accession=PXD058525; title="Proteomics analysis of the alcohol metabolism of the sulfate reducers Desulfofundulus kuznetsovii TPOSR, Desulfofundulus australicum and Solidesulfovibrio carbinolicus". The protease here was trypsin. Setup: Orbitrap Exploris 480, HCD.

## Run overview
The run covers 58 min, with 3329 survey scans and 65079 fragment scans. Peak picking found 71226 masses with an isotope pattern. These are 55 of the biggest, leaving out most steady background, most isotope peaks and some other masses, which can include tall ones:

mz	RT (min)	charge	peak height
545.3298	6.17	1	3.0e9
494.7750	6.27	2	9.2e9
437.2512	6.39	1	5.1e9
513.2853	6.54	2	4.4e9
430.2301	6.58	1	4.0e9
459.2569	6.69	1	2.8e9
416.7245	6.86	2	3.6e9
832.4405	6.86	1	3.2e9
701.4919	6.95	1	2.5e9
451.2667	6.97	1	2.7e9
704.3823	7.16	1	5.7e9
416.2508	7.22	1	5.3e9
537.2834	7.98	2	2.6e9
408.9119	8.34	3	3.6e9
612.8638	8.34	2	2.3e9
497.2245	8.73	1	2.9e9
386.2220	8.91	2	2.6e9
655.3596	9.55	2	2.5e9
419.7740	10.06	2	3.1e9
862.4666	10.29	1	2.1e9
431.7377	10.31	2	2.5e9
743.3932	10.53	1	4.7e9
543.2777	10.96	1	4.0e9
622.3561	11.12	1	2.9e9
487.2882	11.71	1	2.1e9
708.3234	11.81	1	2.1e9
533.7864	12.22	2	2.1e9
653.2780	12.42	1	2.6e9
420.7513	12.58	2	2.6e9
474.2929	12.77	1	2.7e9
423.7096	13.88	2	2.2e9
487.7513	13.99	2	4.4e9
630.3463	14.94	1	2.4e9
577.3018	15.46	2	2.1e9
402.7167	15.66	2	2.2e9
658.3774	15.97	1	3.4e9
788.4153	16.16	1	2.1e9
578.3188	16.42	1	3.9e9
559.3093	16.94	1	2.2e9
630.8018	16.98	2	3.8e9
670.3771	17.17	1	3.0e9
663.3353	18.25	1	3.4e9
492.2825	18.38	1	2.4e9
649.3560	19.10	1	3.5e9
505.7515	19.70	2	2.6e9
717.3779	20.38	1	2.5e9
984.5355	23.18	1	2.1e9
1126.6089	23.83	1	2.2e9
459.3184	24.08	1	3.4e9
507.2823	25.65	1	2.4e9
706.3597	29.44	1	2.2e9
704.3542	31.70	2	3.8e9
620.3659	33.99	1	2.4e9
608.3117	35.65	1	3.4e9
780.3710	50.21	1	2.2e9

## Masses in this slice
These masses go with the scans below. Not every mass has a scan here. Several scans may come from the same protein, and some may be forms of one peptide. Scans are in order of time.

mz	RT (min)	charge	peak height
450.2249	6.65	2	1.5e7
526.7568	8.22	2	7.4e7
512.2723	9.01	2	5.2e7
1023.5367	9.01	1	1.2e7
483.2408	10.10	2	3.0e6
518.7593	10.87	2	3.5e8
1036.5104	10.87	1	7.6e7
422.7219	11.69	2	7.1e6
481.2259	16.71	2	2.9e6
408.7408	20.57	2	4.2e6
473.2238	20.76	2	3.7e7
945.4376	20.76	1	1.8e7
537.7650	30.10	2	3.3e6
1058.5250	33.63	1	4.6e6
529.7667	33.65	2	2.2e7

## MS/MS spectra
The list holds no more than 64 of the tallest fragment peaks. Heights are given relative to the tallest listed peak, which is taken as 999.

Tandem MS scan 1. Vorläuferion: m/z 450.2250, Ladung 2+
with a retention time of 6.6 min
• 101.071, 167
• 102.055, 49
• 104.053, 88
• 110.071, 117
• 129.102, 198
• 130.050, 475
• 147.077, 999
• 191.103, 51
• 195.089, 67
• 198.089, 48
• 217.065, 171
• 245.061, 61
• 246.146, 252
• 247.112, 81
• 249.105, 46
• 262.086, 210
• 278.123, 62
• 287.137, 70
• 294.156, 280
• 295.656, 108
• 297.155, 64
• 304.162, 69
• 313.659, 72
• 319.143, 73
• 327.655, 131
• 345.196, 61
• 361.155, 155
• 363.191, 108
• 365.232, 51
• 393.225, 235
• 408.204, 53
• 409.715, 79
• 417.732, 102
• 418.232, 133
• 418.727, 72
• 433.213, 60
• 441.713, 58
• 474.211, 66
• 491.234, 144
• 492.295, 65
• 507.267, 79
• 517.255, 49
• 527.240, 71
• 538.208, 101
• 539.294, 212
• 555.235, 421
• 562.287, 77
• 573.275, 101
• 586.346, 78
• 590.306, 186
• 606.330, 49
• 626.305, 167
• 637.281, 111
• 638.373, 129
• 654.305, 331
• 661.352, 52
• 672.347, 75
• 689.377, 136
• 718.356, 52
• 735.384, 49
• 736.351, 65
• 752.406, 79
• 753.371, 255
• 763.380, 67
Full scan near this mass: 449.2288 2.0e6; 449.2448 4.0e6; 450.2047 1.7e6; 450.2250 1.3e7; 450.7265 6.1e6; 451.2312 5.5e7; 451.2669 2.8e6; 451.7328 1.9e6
Leading candidate: M(ox)NVGHVVQ [confident, 99%]
From: ATP synthase subunit beta (atpD, A0A1M6HP77, Desulfofundulus thermosubterraneus)
Peak annotations:
• 101.071, 167 imm(Q)
• 102.055, 49 unknown
• 104.053, 88 imm(M)
• 110.071, 117 imm(H)
• 129.102, 198 unknown
• 130.050, 475 y1-NH3+
• 147.077, 999 y1+
• 191.103, 51 unknown
• 195.089, 67 internal-GH
• 198.089, 48 b2-CH4SO+
• 217.065, 171 unknown
• 245.061, 61 b2-NH3+
• 246.146, 252 y2+
• 247.112, 81 unknown
• 249.105, 46 unknown
• 262.086, 210 b2+
• 278.123, 62 b5++
• 287.137, 70 unknown
• 294.156, 280 internal-VGH
• 295.656, 108 unknown
• 297.155, 64 b3-CH4SO+
• 304.162, 69 unknown
• 313.659, 72 unknown
• 319.143, 73 b6-NH3++
• 327.655, 131 b6++
• 345.196, 61 unknown
• 361.155, 155 b3+
• 363.191, 108 unknown
• 365.232, 51 unknown
• 393.225, 235 internal-VGHV
• 408.204, 53 unknown
• 409.715, 79 unknown
• 417.732, 102 unknown
• 418.232, 133 unknown
• 418.727, 72 unknown
• 433.213, 60 unknown
• 441.713, 58 p-NH3++
• 474.211, 66 unknown
• 491.234, 144 b5-CH4SO+
• 492.295, 65 unknown
• 507.267, 79 unknown
• 517.255, 49 unknown
• 527.240, 71 a5+
• 538.208, 101 b5-NH3+
• 539.294, 212 y5+
• 555.235, 421 b5+
• 562.287, 77 unknown
• 573.275, 101 unknown
• 586.346, 78 unknown
• 590.306, 186 b6-CH4SO+
• 606.330, 49 unknown
• 626.305, 167 a6+
• 637.281, 111 b6-NH3+
• 638.373, 129 unknown
• 654.305, 331 b6+
• 661.352, 52 unknown
• 672.347, 75 unknown
• 689.377, 136 b7-CH4SO+
• 718.356, 52 unknown
• 735.384, 49 y7-NH3+
• 736.351, 65 b7-NH3+
• 752.406, 79 y7+
• 753.371, 255 b7+
• 763.380, 67 unknown

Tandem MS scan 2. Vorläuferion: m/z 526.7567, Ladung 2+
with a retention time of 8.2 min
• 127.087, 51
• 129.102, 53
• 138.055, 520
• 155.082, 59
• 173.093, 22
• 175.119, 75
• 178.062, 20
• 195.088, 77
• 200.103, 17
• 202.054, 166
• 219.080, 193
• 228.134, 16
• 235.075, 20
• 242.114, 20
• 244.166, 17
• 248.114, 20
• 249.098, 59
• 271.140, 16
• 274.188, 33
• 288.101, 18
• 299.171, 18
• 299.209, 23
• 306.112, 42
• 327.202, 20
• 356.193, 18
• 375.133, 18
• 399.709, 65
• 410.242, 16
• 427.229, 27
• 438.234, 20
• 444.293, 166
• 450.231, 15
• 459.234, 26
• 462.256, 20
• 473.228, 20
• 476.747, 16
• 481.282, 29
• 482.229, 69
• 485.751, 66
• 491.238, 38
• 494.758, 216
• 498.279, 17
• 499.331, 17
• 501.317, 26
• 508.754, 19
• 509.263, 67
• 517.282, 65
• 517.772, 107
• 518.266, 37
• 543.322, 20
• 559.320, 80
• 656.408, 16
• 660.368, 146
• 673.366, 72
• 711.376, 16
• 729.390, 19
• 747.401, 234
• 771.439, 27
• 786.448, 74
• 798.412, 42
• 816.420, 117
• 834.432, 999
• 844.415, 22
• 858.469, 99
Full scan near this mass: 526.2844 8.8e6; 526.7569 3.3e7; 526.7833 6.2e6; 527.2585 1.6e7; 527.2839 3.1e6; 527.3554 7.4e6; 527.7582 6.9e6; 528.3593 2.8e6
Leading candidate: AM(ox)SSTDGLVR [confident, 99%]
From: ATP synthase subunit beta (atpD, A0A1M6HP77, Desulfofundulus thermosubterraneus)
Peak annotations:
• 127.087, 51 unknown
• 129.102, 53 unknown
• 138.055, 520 unknown
• 155.082, 59 b2-CH4SO+
• 173.093, 22 unknown
• 175.119, 75 y1+
• 178.062, 20 unknown
• 195.088, 77 unknown
• 200.103, 17 unknown
• 202.054, 166 unknown
• 219.080, 193 b2+
• 228.134, 16 unknown
• 235.075, 20 internal-M(ox)S
• 242.114, 20 b3-CH4SO+
• 244.166, 17 unknown
• 248.114, 20 unknown
• 249.098, 59 unknown
• 271.140, 16 unknown
• 274.188, 33 y2+
• 288.101, 18 b3-H2O+
• 299.171, 18 unknown
• 299.209, 23 unknown
• 306.112, 42 b3+
• 327.202, 20 unknown
• 356.193, 18 unknown
• 375.133, 18 b4-H2O+
• 399.709, 65 unknown
• 410.242, 16 unknown
• 427.229, 27 unknown
• 438.234, 20 unknown
• 444.293, 166 y4+
• 450.231, 15 unknown
• 459.234, 26 unknown
• 462.256, 20 unknown
• 473.228, 20 unknown
• 476.747, 16 unknown
• 481.282, 29 unknown
• 482.229, 69 y9-H2O++
• 485.751, 66 unknown
• 491.238, 38 y9++
• 494.758, 216 p-CH4SO++
• 498.279, 17 unknown
• 499.331, 17 unknown
• 501.317, 26 unknown
• 508.754, 19 unknown
• 509.263, 67 unknown
• 517.282, 65 unknown
• 517.772, 107 unknown
• 518.266, 37 unknown
• 543.322, 20 unknown
• 559.320, 80 y5+
• 656.408, 16 unknown
• 660.368, 146 y6+
• 673.366, 72 unknown
• 711.376, 16 unknown
• 729.390, 19 y7-H2O+
• 747.401, 234 y7+
• 771.439, 27 unknown
• 786.448, 74 unknown
• 798.412, 42 unknown
• 816.420, 117 y8-H2O+
• 834.432, 999 y8+
• 844.415, 22 unknown
• 858.469, 99 unknown

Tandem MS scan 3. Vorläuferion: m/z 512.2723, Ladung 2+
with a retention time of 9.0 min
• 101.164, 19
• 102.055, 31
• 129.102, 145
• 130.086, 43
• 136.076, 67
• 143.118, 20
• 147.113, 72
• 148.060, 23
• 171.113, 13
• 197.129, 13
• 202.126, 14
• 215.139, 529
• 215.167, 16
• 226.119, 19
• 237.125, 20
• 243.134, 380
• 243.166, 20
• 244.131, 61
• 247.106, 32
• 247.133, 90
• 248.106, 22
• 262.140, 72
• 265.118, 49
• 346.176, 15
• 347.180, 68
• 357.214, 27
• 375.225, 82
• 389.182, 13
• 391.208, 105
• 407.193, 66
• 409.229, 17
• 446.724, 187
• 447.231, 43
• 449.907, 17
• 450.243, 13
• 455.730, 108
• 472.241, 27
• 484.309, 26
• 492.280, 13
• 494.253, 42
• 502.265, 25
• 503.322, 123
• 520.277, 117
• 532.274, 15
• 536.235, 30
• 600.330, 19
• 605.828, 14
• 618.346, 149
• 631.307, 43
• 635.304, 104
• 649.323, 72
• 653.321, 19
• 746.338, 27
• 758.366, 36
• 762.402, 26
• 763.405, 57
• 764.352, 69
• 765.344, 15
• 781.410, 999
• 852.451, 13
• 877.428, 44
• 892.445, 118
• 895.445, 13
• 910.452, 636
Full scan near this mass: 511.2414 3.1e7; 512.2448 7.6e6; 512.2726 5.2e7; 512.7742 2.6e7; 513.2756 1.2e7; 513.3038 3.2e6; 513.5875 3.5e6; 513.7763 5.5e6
Leading candidate: IEYDKIDK [confident, 99%]
From: Large ribosomal subunit protein uL5 (rplE, A0A1M6G908, Desulfofundulus thermosubterraneus)
Peak annotations:
• 101.164, 19 unknown
• 102.055, 31 imm(E)
• 129.102, 145 y1-H2O+
• 130.086, 43 y1-NH3+
• 136.076, 67 imm(Y)
• 143.118, 20 unknown
• 147.113, 72 y1+
• 148.060, 23 unknown
• 171.113, 13 unknown
• 197.129, 13 unknown
• 202.126, 14 unknown
• 215.139, 529 a2+
• 215.167, 16 unknown
• 226.119, 19 unknown
• 237.125, 20 unknown
• 243.134, 380 b2+
• 243.166, 20 unknown
• 244.131, 61 y2-H2O+
• 247.106, 32 unknown
• 247.133, 90 unknown
• 248.106, 22 unknown
• 262.140, 72 y2+
• 265.118, 49 unknown
• 346.176, 15 unknown
• 347.180, 68 unknown
• 357.214, 27 y3-H2O+
• 375.225, 82 y3+
• 389.182, 13 unknown
• 391.208, 105 y6++
• 407.193, 66 internal-YDK
• 409.229, 17 unknown
• 446.724, 187 y7-H2O++
• 447.231, 43 unknown
• 449.907, 17 unknown
• 450.243, 13 unknown
• 455.730, 108 y7++
• 472.241, 27 internal-DKID
• 484.309, 26 unknown
• 492.280, 13 unknown
• 494.253, 42 unknown
• 502.265, 25 unknown
• 503.322, 123 y4+
• 520.277, 117 internal-YDKI
• 532.274, 15 unknown
• 536.235, 30 internal-EYDK
• 600.330, 19 y5-H2O+
• 605.828, 14 unknown
• 618.346, 149 y5+
• 631.307, 43 b5-H2O+
• 635.304, 104 unknown
• 649.323, 72 b5+
• 653.321, 19 unknown
• 746.338, 27 unknown
• 758.366, 36 unknown
• 762.402, 26 b6+
• 763.405, 57 y6-H2O+
• 764.352, 69 unknown
• 765.344, 15 unknown
• 781.410, 999 y6+
• 852.451, 13 unknown
• 877.428, 44 b7+
• 892.445, 118 y7-H2O+
• 895.445, 13 unknown
• 910.452, 636 y7+

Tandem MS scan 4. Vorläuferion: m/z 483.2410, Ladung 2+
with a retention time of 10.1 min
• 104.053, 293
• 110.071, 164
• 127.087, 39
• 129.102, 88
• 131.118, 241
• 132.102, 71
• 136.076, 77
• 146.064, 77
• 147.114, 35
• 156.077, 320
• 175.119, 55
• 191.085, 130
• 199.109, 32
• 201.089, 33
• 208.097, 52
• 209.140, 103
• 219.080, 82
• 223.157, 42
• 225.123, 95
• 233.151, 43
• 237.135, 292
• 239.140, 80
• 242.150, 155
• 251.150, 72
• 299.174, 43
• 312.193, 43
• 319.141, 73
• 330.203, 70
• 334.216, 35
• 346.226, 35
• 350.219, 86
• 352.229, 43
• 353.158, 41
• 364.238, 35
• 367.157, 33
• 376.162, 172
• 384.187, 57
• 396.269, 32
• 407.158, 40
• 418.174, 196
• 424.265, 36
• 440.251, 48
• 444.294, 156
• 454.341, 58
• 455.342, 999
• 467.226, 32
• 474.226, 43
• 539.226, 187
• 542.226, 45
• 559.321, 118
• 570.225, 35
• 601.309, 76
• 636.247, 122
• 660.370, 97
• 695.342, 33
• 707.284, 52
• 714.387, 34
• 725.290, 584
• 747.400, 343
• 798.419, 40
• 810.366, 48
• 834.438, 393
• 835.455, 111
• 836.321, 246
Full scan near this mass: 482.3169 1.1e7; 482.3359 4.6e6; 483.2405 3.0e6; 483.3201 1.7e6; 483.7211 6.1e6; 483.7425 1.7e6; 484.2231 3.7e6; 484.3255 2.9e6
Against scan 2, the neutral mass is about 87.03 Da lighter. Recurring here: that scan's y1+, y4+, y5+, y6+, y7+ and y8+. Moved by the same mass: that scan's b3+ to 219.080 (b2+ here).
Leading candidate: MSSTDGLVR [confident, 99%]
From: ATP synthase subunit beta (atpD, A0A1M6HP77, Desulfofundulus thermosubterraneus)
Peak annotations:
• 104.053, 293 imm(M)
• 110.071, 164 unknown
• 127.087, 39 unknown
• 129.102, 88 unknown
• 131.118, 241 unknown
• 132.102, 71 unknown
• 136.076, 77 unknown
• 146.064, 77 unknown
• 147.114, 35 unknown
• 156.077, 320 unknown
• 175.119, 55 y1+
• 191.085, 130 a2+
• 199.109, 32 unknown
• 201.089, 33 unknown
• 208.097, 52 unknown
• 209.140, 103 unknown
• 219.080, 82 b2+
• 223.157, 42 unknown
• 225.123, 95 unknown
• 233.151, 43 unknown
• 237.135, 292 unknown
• 239.140, 80 unknown
• 242.150, 155 unknown
• 251.150, 72 unknown
• 299.174, 43 unknown
• 312.193, 43 unknown
• 319.141, 73 unknown
• 330.203, 70 unknown
• 334.216, 35 unknown
• 346.226, 35 unknown
• 350.219, 86 unknown
• 352.229, 43 unknown
• 353.158, 41 unknown
• 364.238, 35 unknown
• 367.157, 33 unknown
• 376.162, 172 unknown
• 384.187, 57 unknown
• 396.269, 32 unknown
• 407.158, 40 b4+
• 418.174, 196 unknown
• 424.265, 36 unknown
• 440.251, 48 unknown
• 444.294, 156 y4+
• 454.341, 58 unknown
• 455.342, 999 unknown
• 467.226, 32 unknown
• 474.226, 43 unknown
• 539.226, 187 unknown
• 542.226, 45 unknown
• 559.321, 118 y5+
• 570.225, 35 unknown
• 601.309, 76 unknown
• 636.247, 122 unknown
• 660.370, 97 y6+
• 695.342, 33 unknown
• 707.284, 52 unknown
• 714.387, 34 unknown
• 725.290, 584 unknown
• 747.400, 343 y7+
• 798.419, 40 unknown
• 810.366, 48 unknown
• 834.438, 393 y8+
• 835.455, 111 unknown
• 836.321, 246 unknown

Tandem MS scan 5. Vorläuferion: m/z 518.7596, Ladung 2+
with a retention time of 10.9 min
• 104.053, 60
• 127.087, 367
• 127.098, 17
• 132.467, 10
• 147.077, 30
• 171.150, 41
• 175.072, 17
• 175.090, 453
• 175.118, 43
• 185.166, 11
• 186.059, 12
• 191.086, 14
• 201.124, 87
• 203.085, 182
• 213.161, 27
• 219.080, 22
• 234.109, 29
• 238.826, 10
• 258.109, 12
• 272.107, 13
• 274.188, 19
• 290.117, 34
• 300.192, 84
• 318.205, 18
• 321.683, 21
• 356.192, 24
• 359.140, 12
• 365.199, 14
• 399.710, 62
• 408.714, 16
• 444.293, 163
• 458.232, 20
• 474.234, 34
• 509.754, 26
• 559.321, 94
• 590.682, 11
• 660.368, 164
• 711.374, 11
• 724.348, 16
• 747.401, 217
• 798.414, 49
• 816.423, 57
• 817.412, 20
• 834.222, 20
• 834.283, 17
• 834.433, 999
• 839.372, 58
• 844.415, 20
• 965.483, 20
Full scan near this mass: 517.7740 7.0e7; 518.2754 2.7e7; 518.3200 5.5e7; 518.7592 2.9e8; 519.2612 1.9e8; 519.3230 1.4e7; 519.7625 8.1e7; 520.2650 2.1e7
Against scan 2, this peptide measures about 15.99 Da lighter. Shared peaks include scan 2's y1+, y2+, y4+, y5+, y6+, y7+ and y8+. Shifted by that mass: that scan's b2+ to 203.085, b3+ to 290.117.
Leading candidate: AMSSTDGLVR [confident, 99%]
From: ATP synthase subunit beta (atpD, A0A1M6HP77, Desulfofundulus thermosubterraneus)
Peak annotations:
• 104.053, 60 imm(M)
• 127.087, 367 unknown
• 127.098, 17 unknown
• 132.467, 10 unknown
• 147.077, 30 internal-SS-CO
• 171.150, 41 unknown
• 175.072, 17 internal-SS
• 175.090, 453 a2+
• 175.118, 43 y1+
• 185.166, 11 internal-LV-CO
• 186.059, 12 unknown
• 191.086, 14 internal-MS-CO
• 201.124, 87 unknown
• 203.085, 182 b2+
• 213.161, 27 internal-LV
• 219.080, 22 internal-MS
• 234.109, 29 unknown
• 238.826, 10 unknown
• 258.109, 12 unknown
• 272.107, 13 b3-H2O+
• 274.188, 19 y2+
• 290.117, 34 b3+
• 300.192, 84 unknown
• 318.205, 18 unknown
• 321.683, 21 y6-H2O++
• 356.192, 24 unknown
• 359.140, 12 b4-H2O+
• 365.199, 14 y7-H2O++
• 399.710, 62 unknown
• 408.714, 16 y8-H2O++
• 444.293, 163 y4+
• 458.232, 20 unknown
• 474.234, 34 y9-H2O++
• 509.754, 26 p-H2O++
• 559.321, 94 y5+
• 590.682, 11 unknown
• 660.368, 164 y6+
• 711.374, 11 unknown
• 724.348, 16 unknown
• 747.401, 217 y7+
• 798.414, 49 unknown
• 816.423, 57 y8-H2O+
• 817.412, 20 y8-NH3+
• 834.222, 20 unknown
• 834.283, 17 unknown
• 834.433, 999 y8+
• 839.372, 58 unknown
• 844.415, 20 unknown
• 965.483, 20 unknown

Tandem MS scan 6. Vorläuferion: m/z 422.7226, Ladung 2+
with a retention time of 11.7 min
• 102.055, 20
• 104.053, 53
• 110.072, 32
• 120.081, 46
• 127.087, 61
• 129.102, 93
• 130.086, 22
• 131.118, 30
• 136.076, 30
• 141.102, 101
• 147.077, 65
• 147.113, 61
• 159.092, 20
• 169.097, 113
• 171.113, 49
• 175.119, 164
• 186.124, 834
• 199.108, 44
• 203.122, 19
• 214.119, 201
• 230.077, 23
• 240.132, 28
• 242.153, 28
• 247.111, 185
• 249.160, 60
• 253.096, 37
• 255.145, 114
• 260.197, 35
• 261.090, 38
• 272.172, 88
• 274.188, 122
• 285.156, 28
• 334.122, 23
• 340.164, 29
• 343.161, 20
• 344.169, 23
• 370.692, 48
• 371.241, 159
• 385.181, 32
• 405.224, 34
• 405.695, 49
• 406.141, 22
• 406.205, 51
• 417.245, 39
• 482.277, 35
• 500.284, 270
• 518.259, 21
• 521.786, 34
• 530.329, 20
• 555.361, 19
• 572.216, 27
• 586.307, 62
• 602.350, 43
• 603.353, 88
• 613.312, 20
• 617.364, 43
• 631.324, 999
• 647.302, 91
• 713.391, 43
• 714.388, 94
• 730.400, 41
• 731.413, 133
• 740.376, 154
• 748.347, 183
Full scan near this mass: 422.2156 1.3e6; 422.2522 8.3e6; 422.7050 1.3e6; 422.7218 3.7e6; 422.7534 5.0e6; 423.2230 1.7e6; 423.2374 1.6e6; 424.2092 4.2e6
Leading candidate: NVMEVPR [confident, 99%]
From: Large ribosomal subunit protein uL5 (rplE, A0A1M6G908, Desulfofundulus thermosubterraneus)
Peak annotations:
• 102.055, 20 imm(E)
• 104.053, 53 imm(M)
• 110.072, 32 unknown
• 120.081, 46 unknown
• 127.087, 61 unknown
• 129.102, 93 unknown
• 130.086, 22 unknown
• 131.118, 30 unknown
• 136.076, 30 unknown
• 141.102, 101 unknown
• 147.077, 65 unknown
• 147.113, 61 unknown
• 159.092, 20 unknown
• 169.097, 113 unknown
• 171.113, 49 unknown
• 175.119, 164 y1+
• 186.124, 834 a2+
• 199.108, 44 unknown
• 203.122, 19 unknown
• 214.119, 201 b2+
• 230.077, 23 unknown
• 240.132, 28 unknown
• 242.153, 28 unknown
• 247.111, 185 unknown
• 249.160, 60 unknown
• 253.096, 37 unknown
• 255.145, 114 y2-NH3+
• 260.197, 35 unknown
• 261.090, 38 internal-ME
• 272.172, 88 y2+
• 274.188, 122 unknown
• 285.156, 28 unknown
• 334.122, 23 unknown
• 340.164, 29 unknown
• 343.161, 20 unknown
• 344.169, 23 unknown
• 370.692, 48 unknown
• 371.241, 159 y3+
• 385.181, 32 unknown
• 405.224, 34 unknown
• 405.695, 49 unknown
• 406.141, 22 unknown
• 406.205, 51 unknown
• 417.245, 39 unknown
• 482.277, 35 y4-H2O+
• 500.284, 270 y4+
• 518.259, 21 unknown
• 521.786, 34 unknown
• 530.329, 20 unknown
• 555.361, 19 unknown
• 572.216, 27 unknown
• 586.307, 62 unknown
• 602.350, 43 unknown
• 603.353, 88 unknown
• 613.312, 20 y5-H2O+
• 617.364, 43 unknown
• 631.324, 999 y5+
• 647.302, 91 unknown
• 713.391, 43 unknown
• 714.388, 94 unknown
• 730.400, 41 y6+
• 731.413, 133 unknown
• 740.376, 154 unknown
• 748.347, 183 unknown

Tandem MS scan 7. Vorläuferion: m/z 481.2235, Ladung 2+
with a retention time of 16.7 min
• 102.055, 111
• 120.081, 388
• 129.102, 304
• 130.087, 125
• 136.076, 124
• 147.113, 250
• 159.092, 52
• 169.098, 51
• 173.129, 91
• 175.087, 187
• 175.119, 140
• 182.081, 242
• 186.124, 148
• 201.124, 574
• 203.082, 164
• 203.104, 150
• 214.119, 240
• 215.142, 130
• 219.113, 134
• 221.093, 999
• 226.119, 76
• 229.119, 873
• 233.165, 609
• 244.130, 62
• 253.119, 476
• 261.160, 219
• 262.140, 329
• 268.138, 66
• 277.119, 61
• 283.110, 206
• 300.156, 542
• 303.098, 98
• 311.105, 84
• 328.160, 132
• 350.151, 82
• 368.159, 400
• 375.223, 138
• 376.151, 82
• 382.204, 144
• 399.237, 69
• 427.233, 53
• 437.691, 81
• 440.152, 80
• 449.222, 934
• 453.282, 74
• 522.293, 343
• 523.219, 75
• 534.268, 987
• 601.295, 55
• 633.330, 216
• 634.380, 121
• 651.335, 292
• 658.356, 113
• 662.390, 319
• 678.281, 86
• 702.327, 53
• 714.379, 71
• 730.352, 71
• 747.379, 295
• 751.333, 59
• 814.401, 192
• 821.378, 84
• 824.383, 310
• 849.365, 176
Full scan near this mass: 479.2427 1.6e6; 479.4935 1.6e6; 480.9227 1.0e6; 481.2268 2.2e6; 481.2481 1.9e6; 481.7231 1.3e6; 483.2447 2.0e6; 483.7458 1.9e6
Leading candidate: M(ox)YEFIDK [confident, 99%]
From: Large ribosomal subunit protein uL5 (rplE, A0A1M6G908, Desulfofundulus thermosubterraneus)
Peak annotations:
• 102.055, 111 imm(E)
• 120.081, 388 imm(F)
• 129.102, 304 y1-H2O+
• 130.087, 125 y1-NH3+
• 136.076, 124 imm(Y)
• 147.113, 250 y1+
• 159.092, 52 unknown
• 169.098, 51 unknown
• 173.129, 91 unknown
• 175.087, 187 unknown
• 175.119, 140 unknown
• 182.081, 242 unknown
• 186.124, 148 unknown
• 201.124, 574 unknown
• 203.082, 164 unknown
• 203.104, 150 unknown
• 214.119, 240 unknown
• 215.142, 130 unknown
• 219.113, 134 unknown
• 221.093, 999 unknown
• 226.119, 76 unknown
• 229.119, 873 unknown
• 233.165, 609 unknown
• 244.130, 62 y2-H2O+
• 253.119, 476 unknown
• 261.160, 219 unknown
• 262.140, 329 y2+
• 268.138, 66 unknown
• 277.119, 61 unknown
• 283.110, 206 a2+
• 300.156, 542 unknown
• 303.098, 98 unknown
• 311.105, 84 b2+
• 328.160, 132 unknown
• 350.151, 82 unknown
• 368.159, 400 unknown
• 375.223, 138 y3+
• 376.151, 82 b3-CH4SO+
• 382.204, 144 unknown
• 399.237, 69 unknown
• 427.233, 53 unknown
• 437.691, 81 unknown
• 440.152, 80 b3+
• 449.222, 934 p-CH4SO++
• 453.282, 74 unknown
• 522.293, 343 y4+
• 523.219, 75 b4-CH4SO+
• 534.268, 987 unknown
• 601.295, 55 unknown
• 633.330, 216 y5-H2O+
• 634.380, 121 unknown
• 651.335, 292 y5+
• 658.356, 113 unknown
• 662.390, 319 unknown
• 678.281, 86 unknown
• 702.327, 53 unknown
• 714.379, 71 unknown
• 730.352, 71 unknown
• 747.379, 295 unknown
• 751.333, 59 b6-CH4SO+
• 814.401, 192 y6+
• 821.378, 84 unknown
• 824.383, 310 unknown
• 849.365, 176 unknown

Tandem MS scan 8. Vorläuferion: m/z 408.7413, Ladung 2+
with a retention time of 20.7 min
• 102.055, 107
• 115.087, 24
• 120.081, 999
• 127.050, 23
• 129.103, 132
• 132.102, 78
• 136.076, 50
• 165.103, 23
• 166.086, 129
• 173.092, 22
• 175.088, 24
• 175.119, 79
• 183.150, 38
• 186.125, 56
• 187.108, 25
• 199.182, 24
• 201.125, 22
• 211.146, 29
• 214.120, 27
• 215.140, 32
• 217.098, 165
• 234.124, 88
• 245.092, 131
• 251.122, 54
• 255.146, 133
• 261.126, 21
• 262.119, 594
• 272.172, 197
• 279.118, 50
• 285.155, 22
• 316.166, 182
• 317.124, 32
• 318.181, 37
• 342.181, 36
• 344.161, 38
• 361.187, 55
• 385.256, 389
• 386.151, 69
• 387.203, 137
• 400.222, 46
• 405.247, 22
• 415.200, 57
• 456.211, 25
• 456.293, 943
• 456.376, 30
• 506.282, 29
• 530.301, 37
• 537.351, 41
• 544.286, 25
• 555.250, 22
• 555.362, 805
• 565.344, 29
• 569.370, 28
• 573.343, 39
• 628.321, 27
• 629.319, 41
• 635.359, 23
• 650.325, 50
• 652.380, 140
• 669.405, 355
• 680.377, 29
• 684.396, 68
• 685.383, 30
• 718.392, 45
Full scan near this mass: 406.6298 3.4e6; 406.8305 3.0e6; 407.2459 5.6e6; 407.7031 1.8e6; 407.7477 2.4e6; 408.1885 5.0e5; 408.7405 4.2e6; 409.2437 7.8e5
Leading candidate: FNVALPR [confident, 99%]
From: Large ribosomal subunit protein uL5 (rplE, A0A1M6G908, Desulfofundulus thermosubterraneus)
Peak annotations:
• 102.055, 107 unknown
• 115.087, 24 unknown
• 120.081, 999 imm(F)
• 127.050, 23 unknown
• 129.103, 132 unknown
• 132.102, 78 unknown
• 136.076, 50 unknown
• 165.103, 23 unknown
• 166.086, 129 unknown
• 173.092, 22 unknown
• 175.088, 24 unknown
• 175.119, 79 y1+
• 183.150, 38 internal-LP-CO
• 186.125, 56 internal-NV-CO
• 187.108, 25 unknown
• 199.182, 24 unknown
• 201.125, 22 unknown
• 211.146, 29 internal-LP
• 214.120, 27 internal-NV
• 215.140, 32 unknown
• 217.098, 165 unknown
• 234.124, 88 a2+
• 245.092, 131 b2-NH3+
• 251.122, 54 unknown
• 255.146, 133 y2-NH3+
• 261.126, 21 unknown
• 262.119, 594 b2+
• 272.172, 197 y2+
• 279.118, 50 unknown
• 285.155, 22 internal-NVA
• 316.166, 182 unknown
• 317.124, 32 unknown
• 318.181, 37 unknown
• 342.181, 36 unknown
• 344.161, 38 b3-NH3+
• 361.187, 55 b3+
• 385.256, 389 y3+
• 386.151, 69 unknown
• 387.203, 137 unknown
• 400.222, 46 unknown
• 405.247, 22 unknown
• 415.200, 57 b4-NH3+
• 456.211, 25 unknown
• 456.293, 943 y4+
• 456.376, 30 unknown
• 506.282, 29 unknown
• 530.301, 37 unknown
• 537.351, 41 unknown
• 544.286, 25 unknown
• 555.250, 22 unknown
• 555.362, 805 y5+
• 565.344, 29 unknown
• 569.370, 28 unknown
• 573.343, 39 unknown
• 628.321, 27 unknown
• 629.319, 41 unknown
• 635.359, 23 unknown
• 650.325, 50 unknown
• 652.380, 140 y6-NH3+
• 669.405, 355 y6+
• 680.377, 29 unknown
• 684.396, 68 unknown
• 685.383, 30 unknown
• 718.392, 45 unknown

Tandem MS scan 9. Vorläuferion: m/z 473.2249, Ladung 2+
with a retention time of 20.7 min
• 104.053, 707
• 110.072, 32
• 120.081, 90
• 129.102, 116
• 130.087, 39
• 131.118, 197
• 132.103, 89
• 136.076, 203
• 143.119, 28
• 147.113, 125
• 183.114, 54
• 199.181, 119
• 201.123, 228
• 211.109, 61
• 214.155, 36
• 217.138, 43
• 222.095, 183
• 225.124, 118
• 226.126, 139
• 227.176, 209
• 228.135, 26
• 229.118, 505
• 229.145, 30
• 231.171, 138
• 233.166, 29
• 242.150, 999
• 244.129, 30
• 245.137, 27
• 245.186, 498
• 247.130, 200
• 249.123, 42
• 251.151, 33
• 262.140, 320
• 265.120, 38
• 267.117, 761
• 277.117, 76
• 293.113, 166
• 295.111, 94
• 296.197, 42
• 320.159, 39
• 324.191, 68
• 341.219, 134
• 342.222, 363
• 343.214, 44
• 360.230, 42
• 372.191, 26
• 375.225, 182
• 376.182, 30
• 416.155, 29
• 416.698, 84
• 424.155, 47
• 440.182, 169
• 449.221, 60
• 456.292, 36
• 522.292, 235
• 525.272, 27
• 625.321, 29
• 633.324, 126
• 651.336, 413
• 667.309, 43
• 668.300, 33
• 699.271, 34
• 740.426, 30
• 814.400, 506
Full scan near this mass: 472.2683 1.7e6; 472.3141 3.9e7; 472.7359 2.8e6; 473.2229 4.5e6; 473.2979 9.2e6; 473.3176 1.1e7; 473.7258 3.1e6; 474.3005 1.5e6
Relative to scan 7, the neutral mass is about 16.00 Da lighter. The peaks in common include scan 7's y1+, y2+, y3+, y4+, y5+ and y6+. Shifted by that mass: scan 7's b2+ to 295.111, b3+ to 424.155.
Leading candidate: MYEFIDK [confident, 99%]
From: Large ribosomal subunit protein uL5 (rplE, A0A1M6G908, Desulfofundulus thermosubterraneus)
Peak annotations:
• 104.053, 707 imm(M)
• 110.072, 32 unknown
• 120.081, 90 imm(F)
• 129.102, 116 y1-H2O+
• 130.087, 39 y1-NH3+
• 131.118, 197 unknown
• 132.103, 89 unknown
• 136.076, 203 imm(Y)
• 143.119, 28 unknown
• 147.113, 125 y1+
• 183.114, 54 unknown
• 199.181, 119 unknown
• 201.123, 228 unknown
• 211.109, 61 unknown
• 214.155, 36 unknown
• 217.138, 43 unknown
• 222.095, 183 unknown
• 225.124, 118 unknown
• 226.126, 139 unknown
• 227.176, 209 unknown
• 228.135, 26 unknown
• 229.118, 505 unknown
• 229.145, 30 unknown
• 231.171, 138 unknown
• 233.166, 29 unknown
• 242.150, 999 unknown
• 244.129, 30 y2-H2O+
• 245.137, 27 unknown
• 245.186, 498 unknown
• 247.130, 200 unknown
• 249.123, 42 unknown
• 251.151, 33 unknown
• 262.140, 320 y2+
• 265.120, 38 unknown
• 267.117, 761 a2+
• 277.117, 76 unknown
• 293.113, 166 unknown
• 295.111, 94 b2+
• 296.197, 42 unknown
• 320.159, 39 unknown
• 324.191, 68 unknown
• 341.219, 134 unknown
• 342.222, 363 unknown
• 343.214, 44 unknown
• 360.230, 42 unknown
• 372.191, 26 unknown
• 375.225, 182 y3+
• 376.182, 30 unknown
• 416.155, 29 unknown
• 416.698, 84 unknown
• 424.155, 47 b3+
• 440.182, 169 internal-YEF
• 449.221, 60 unknown
• 456.292, 36 unknown
• 522.292, 235 y4+
• 525.272, 27 unknown
• 625.321, 29 unknown
• 633.324, 126 y5-H2O+
• 651.336, 413 y5+
• 667.309, 43 unknown
• 668.300, 33 unknown
• 699.271, 34 unknown
• 740.426, 30 unknown
• 814.400, 506 y6+

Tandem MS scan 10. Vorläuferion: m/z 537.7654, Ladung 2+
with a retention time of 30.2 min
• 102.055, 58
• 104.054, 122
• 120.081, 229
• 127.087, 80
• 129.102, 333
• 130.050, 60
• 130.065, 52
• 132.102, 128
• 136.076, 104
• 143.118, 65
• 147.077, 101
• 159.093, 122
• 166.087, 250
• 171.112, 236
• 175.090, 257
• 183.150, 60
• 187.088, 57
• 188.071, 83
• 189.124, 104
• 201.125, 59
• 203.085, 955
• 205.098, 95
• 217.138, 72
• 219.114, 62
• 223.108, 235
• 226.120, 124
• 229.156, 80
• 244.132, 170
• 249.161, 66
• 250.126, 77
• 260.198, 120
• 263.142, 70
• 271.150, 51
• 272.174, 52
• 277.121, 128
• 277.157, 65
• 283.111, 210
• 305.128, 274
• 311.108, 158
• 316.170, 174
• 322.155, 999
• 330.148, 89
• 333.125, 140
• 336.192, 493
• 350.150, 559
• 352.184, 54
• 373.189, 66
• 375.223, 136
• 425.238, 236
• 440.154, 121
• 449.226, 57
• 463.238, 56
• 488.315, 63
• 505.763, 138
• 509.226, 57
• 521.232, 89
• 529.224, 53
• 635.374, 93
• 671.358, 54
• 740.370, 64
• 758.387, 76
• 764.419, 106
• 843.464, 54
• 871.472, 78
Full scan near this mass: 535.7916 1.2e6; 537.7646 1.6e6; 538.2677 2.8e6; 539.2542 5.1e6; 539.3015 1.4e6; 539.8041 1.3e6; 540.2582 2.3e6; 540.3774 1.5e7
Relative to scan 7, the neutral mass is about 113.08 Da heavier. The peaks in common include that scan's b2+ and b3+. Moved by the same mass: scan 7's y1+ to 260.198 (y2+ here), y2+ to 375.223 (y3+ here), y3+ to 488.315 (y4+ here), y4+ to 635.374 (y5+ here), y5+ to 764.419 (y6+ here).
Leading candidate: M(ox)YEFIDKL [probable, 90%]
From: Large ribosomal subunit protein uL5 (rplE, A0A1M6G908, Desulfofundulus thermosubterraneus)
Peak annotations:
• 102.055, 58 imm(E)
• 104.054, 122 imm(M)
• 120.081, 229 imm(F)
• 127.087, 80 unknown
• 129.102, 333 unknown
• 130.050, 60 unknown
• 130.065, 52 unknown
• 132.102, 128 y1+
• 136.076, 104 imm(Y)
• 143.118, 65 unknown
• 147.077, 101 unknown
• 159.093, 122 unknown
• 166.087, 250 unknown
• 171.112, 236 unknown
• 175.090, 257 unknown
• 183.150, 60 unknown
• 187.088, 57 unknown
• 188.071, 83 unknown
• 189.124, 104 unknown
• 201.125, 59 unknown
• 203.085, 955 unknown
• 205.098, 95 unknown
• 217.138, 72 unknown
• 219.114, 62 unknown
• 223.108, 235 unknown
• 226.120, 124 unknown
• 229.156, 80 unknown
• 244.132, 170 unknown
• 249.161, 66 unknown
• 250.126, 77 unknown
• 260.198, 120 y2+
• 263.142, 70 unknown
• 271.150, 51 unknown
• 272.174, 52 unknown
• 277.121, 128 unknown
• 277.157, 65 unknown
• 283.111, 210 a2+
• 305.128, 274 unknown
• 311.108, 158 b2+
• 316.170, 174 unknown
• 322.155, 999 unknown
• 330.148, 89 unknown
• 333.125, 140 unknown
• 336.192, 493 unknown
• 350.150, 559 unknown
• 352.184, 54 unknown
• 373.189, 66 unknown
• 375.223, 136 y3+
• 425.238, 236 unknown
• 440.154, 121 b3+
• 449.226, 57 unknown
• 463.238, 56 unknown
• 488.315, 63 y4+
• 505.763, 138 p-CH4SO++
• 509.226, 57 unknown
• 521.232, 89 unknown
• 529.224, 53 unknown
• 635.374, 93 y5+
• 671.358, 54 unknown
• 740.370, 64 unknown
• 758.387, 76 unknown
• 764.419, 106 y6+
• 843.464, 54 unknown
• 871.472, 78 unknown

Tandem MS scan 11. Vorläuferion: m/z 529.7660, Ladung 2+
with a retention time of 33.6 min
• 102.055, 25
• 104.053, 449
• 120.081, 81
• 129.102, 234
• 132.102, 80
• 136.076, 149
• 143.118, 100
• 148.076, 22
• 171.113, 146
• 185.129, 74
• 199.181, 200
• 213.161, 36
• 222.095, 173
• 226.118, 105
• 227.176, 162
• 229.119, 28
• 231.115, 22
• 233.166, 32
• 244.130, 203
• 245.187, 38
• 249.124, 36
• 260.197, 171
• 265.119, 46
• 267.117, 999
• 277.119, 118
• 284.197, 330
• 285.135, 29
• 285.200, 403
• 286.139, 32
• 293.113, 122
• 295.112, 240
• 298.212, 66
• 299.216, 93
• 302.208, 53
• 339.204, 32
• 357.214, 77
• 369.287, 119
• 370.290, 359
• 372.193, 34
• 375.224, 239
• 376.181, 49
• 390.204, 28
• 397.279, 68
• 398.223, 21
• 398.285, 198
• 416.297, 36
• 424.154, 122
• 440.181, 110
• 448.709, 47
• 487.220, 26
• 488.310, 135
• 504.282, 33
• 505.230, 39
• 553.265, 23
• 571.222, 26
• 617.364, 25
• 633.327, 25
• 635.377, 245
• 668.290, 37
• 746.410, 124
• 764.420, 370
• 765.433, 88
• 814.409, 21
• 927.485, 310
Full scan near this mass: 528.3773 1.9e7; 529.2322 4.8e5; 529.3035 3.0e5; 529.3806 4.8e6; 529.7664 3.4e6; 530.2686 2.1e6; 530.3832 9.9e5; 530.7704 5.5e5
Against scan 10, this peptide measures about 16.00 Da lighter. Shared peaks include scan 10's y1+, y2+, y3+, y4+, y5+ and y6+. Moved by the same mass: scan 10's b2+ to 295.112, b3+ to 424.154.
Leading candidate: MYEFIDKL [confident, 99%]
From: Large ribosomal subunit protein uL5 (rplE, A0A1M6G908, Desulfofundulus thermosubterraneus)
Peak annotations:
• 102.055, 25 imm(E)
• 104.053, 449 imm(M)
• 120.081, 81 imm(F)
• 129.102, 234 unknown
• 132.102, 80 y1+
• 136.076, 149 imm(Y)
• 143.118, 100 unknown
• 148.076, 22 unknown
• 171.113, 146 unknown
• 185.129, 74 unknown
• 199.181, 200 unknown
• 213.161, 36 unknown
• 222.095, 173 unknown
• 226.118, 105 unknown
• 227.176, 162 unknown
• 229.119, 28 internal-ID
• 231.115, 22 unknown
• 233.166, 32 unknown
• 244.130, 203 internal-DK
• 245.187, 38 unknown
• 249.124, 36 internal-EF-CO
• 260.197, 171 y2+
• 265.119, 46 internal-YE-CO
• 267.117, 999 a2+
• 277.119, 118 internal-EF
• 284.197, 330 unknown
• 285.135, 29 unknown
• 285.200, 403 unknown
• 286.139, 32 unknown
• 293.113, 122 internal-YE
• 295.112, 240 b2+
• 298.212, 66 unknown
• 299.216, 93 unknown
• 302.208, 53 unknown
• 339.204, 32 unknown
• 357.214, 77 y3-H2O+
• 369.287, 119 unknown
• 370.290, 359 unknown
• 372.193, 34 internal-EFI-H2O
• 375.224, 239 y3+
• 376.181, 49 unknown
• 390.204, 28 internal-EFI
• 397.279, 68 unknown
• 398.223, 21 unknown
• 398.285, 198 unknown
• 416.297, 36 unknown
• 424.154, 122 b3+
• 440.181, 110 internal-YEF
• 448.709, 47 unknown
• 487.220, 26 unknown
• 488.310, 135 y4+
• 504.282, 33 internal-FIDK
• 505.230, 39 internal-EFID
• 553.265, 23 internal-YEFI
• 571.222, 26 b4+
• 617.364, 25 y5-H2O+
• 633.327, 25 unknown
• 635.377, 245 y5+
• 668.290, 37 unknown
• 746.410, 124 y6-H2O+
• 764.420, 370 y6+
• 765.433, 88 unknown
• 814.409, 21 unknown
• 927.485, 310 y7+

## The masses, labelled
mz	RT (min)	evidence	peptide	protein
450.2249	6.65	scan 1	M(ox)NVGHVVQ	atpD
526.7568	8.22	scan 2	AM(ox)SSTDGLVR	atpD
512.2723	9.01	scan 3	IEYDKIDK	rplE
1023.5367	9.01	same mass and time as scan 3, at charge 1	IEYDKIDK	rplE
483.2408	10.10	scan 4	MSSTDGLVR	atpD
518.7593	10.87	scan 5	AMSSTDGLVR	atpD
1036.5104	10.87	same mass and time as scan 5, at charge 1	AMSSTDGLVR	atpD
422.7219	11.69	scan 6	NVMEVPR	rplE
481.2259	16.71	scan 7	M(ox)YEFIDK	rplE
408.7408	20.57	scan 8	FNVALPR	rplE
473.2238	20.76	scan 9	MYEFIDK	rplE
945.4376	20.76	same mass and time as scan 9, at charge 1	MYEFIDK	rplE
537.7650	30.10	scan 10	M(ox)YEFIDKL	rplE
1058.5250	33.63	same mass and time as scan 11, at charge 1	MYEFIDKL	rplE
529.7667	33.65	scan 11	MYEFIDKL	rplE

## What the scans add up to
- Scans 1, 2, 4 and 5: 3 peptides of ATP synthase subunit beta (atpD, A0A1M6HP77, Desulfofundulus thermosubterraneus). These scans cover residues 1-8 and 57-66 of its 467 residues.
- Scans 3, 6, 7, 8, 9, 10 and 11: 5 peptides of Large ribosomal subunit protein uL5 (rplE, A0A1M6G908, Desulfofundulus thermosubterraneus). These scans cover residues 24-30, 96-110 and 141-148 of its 180 residues.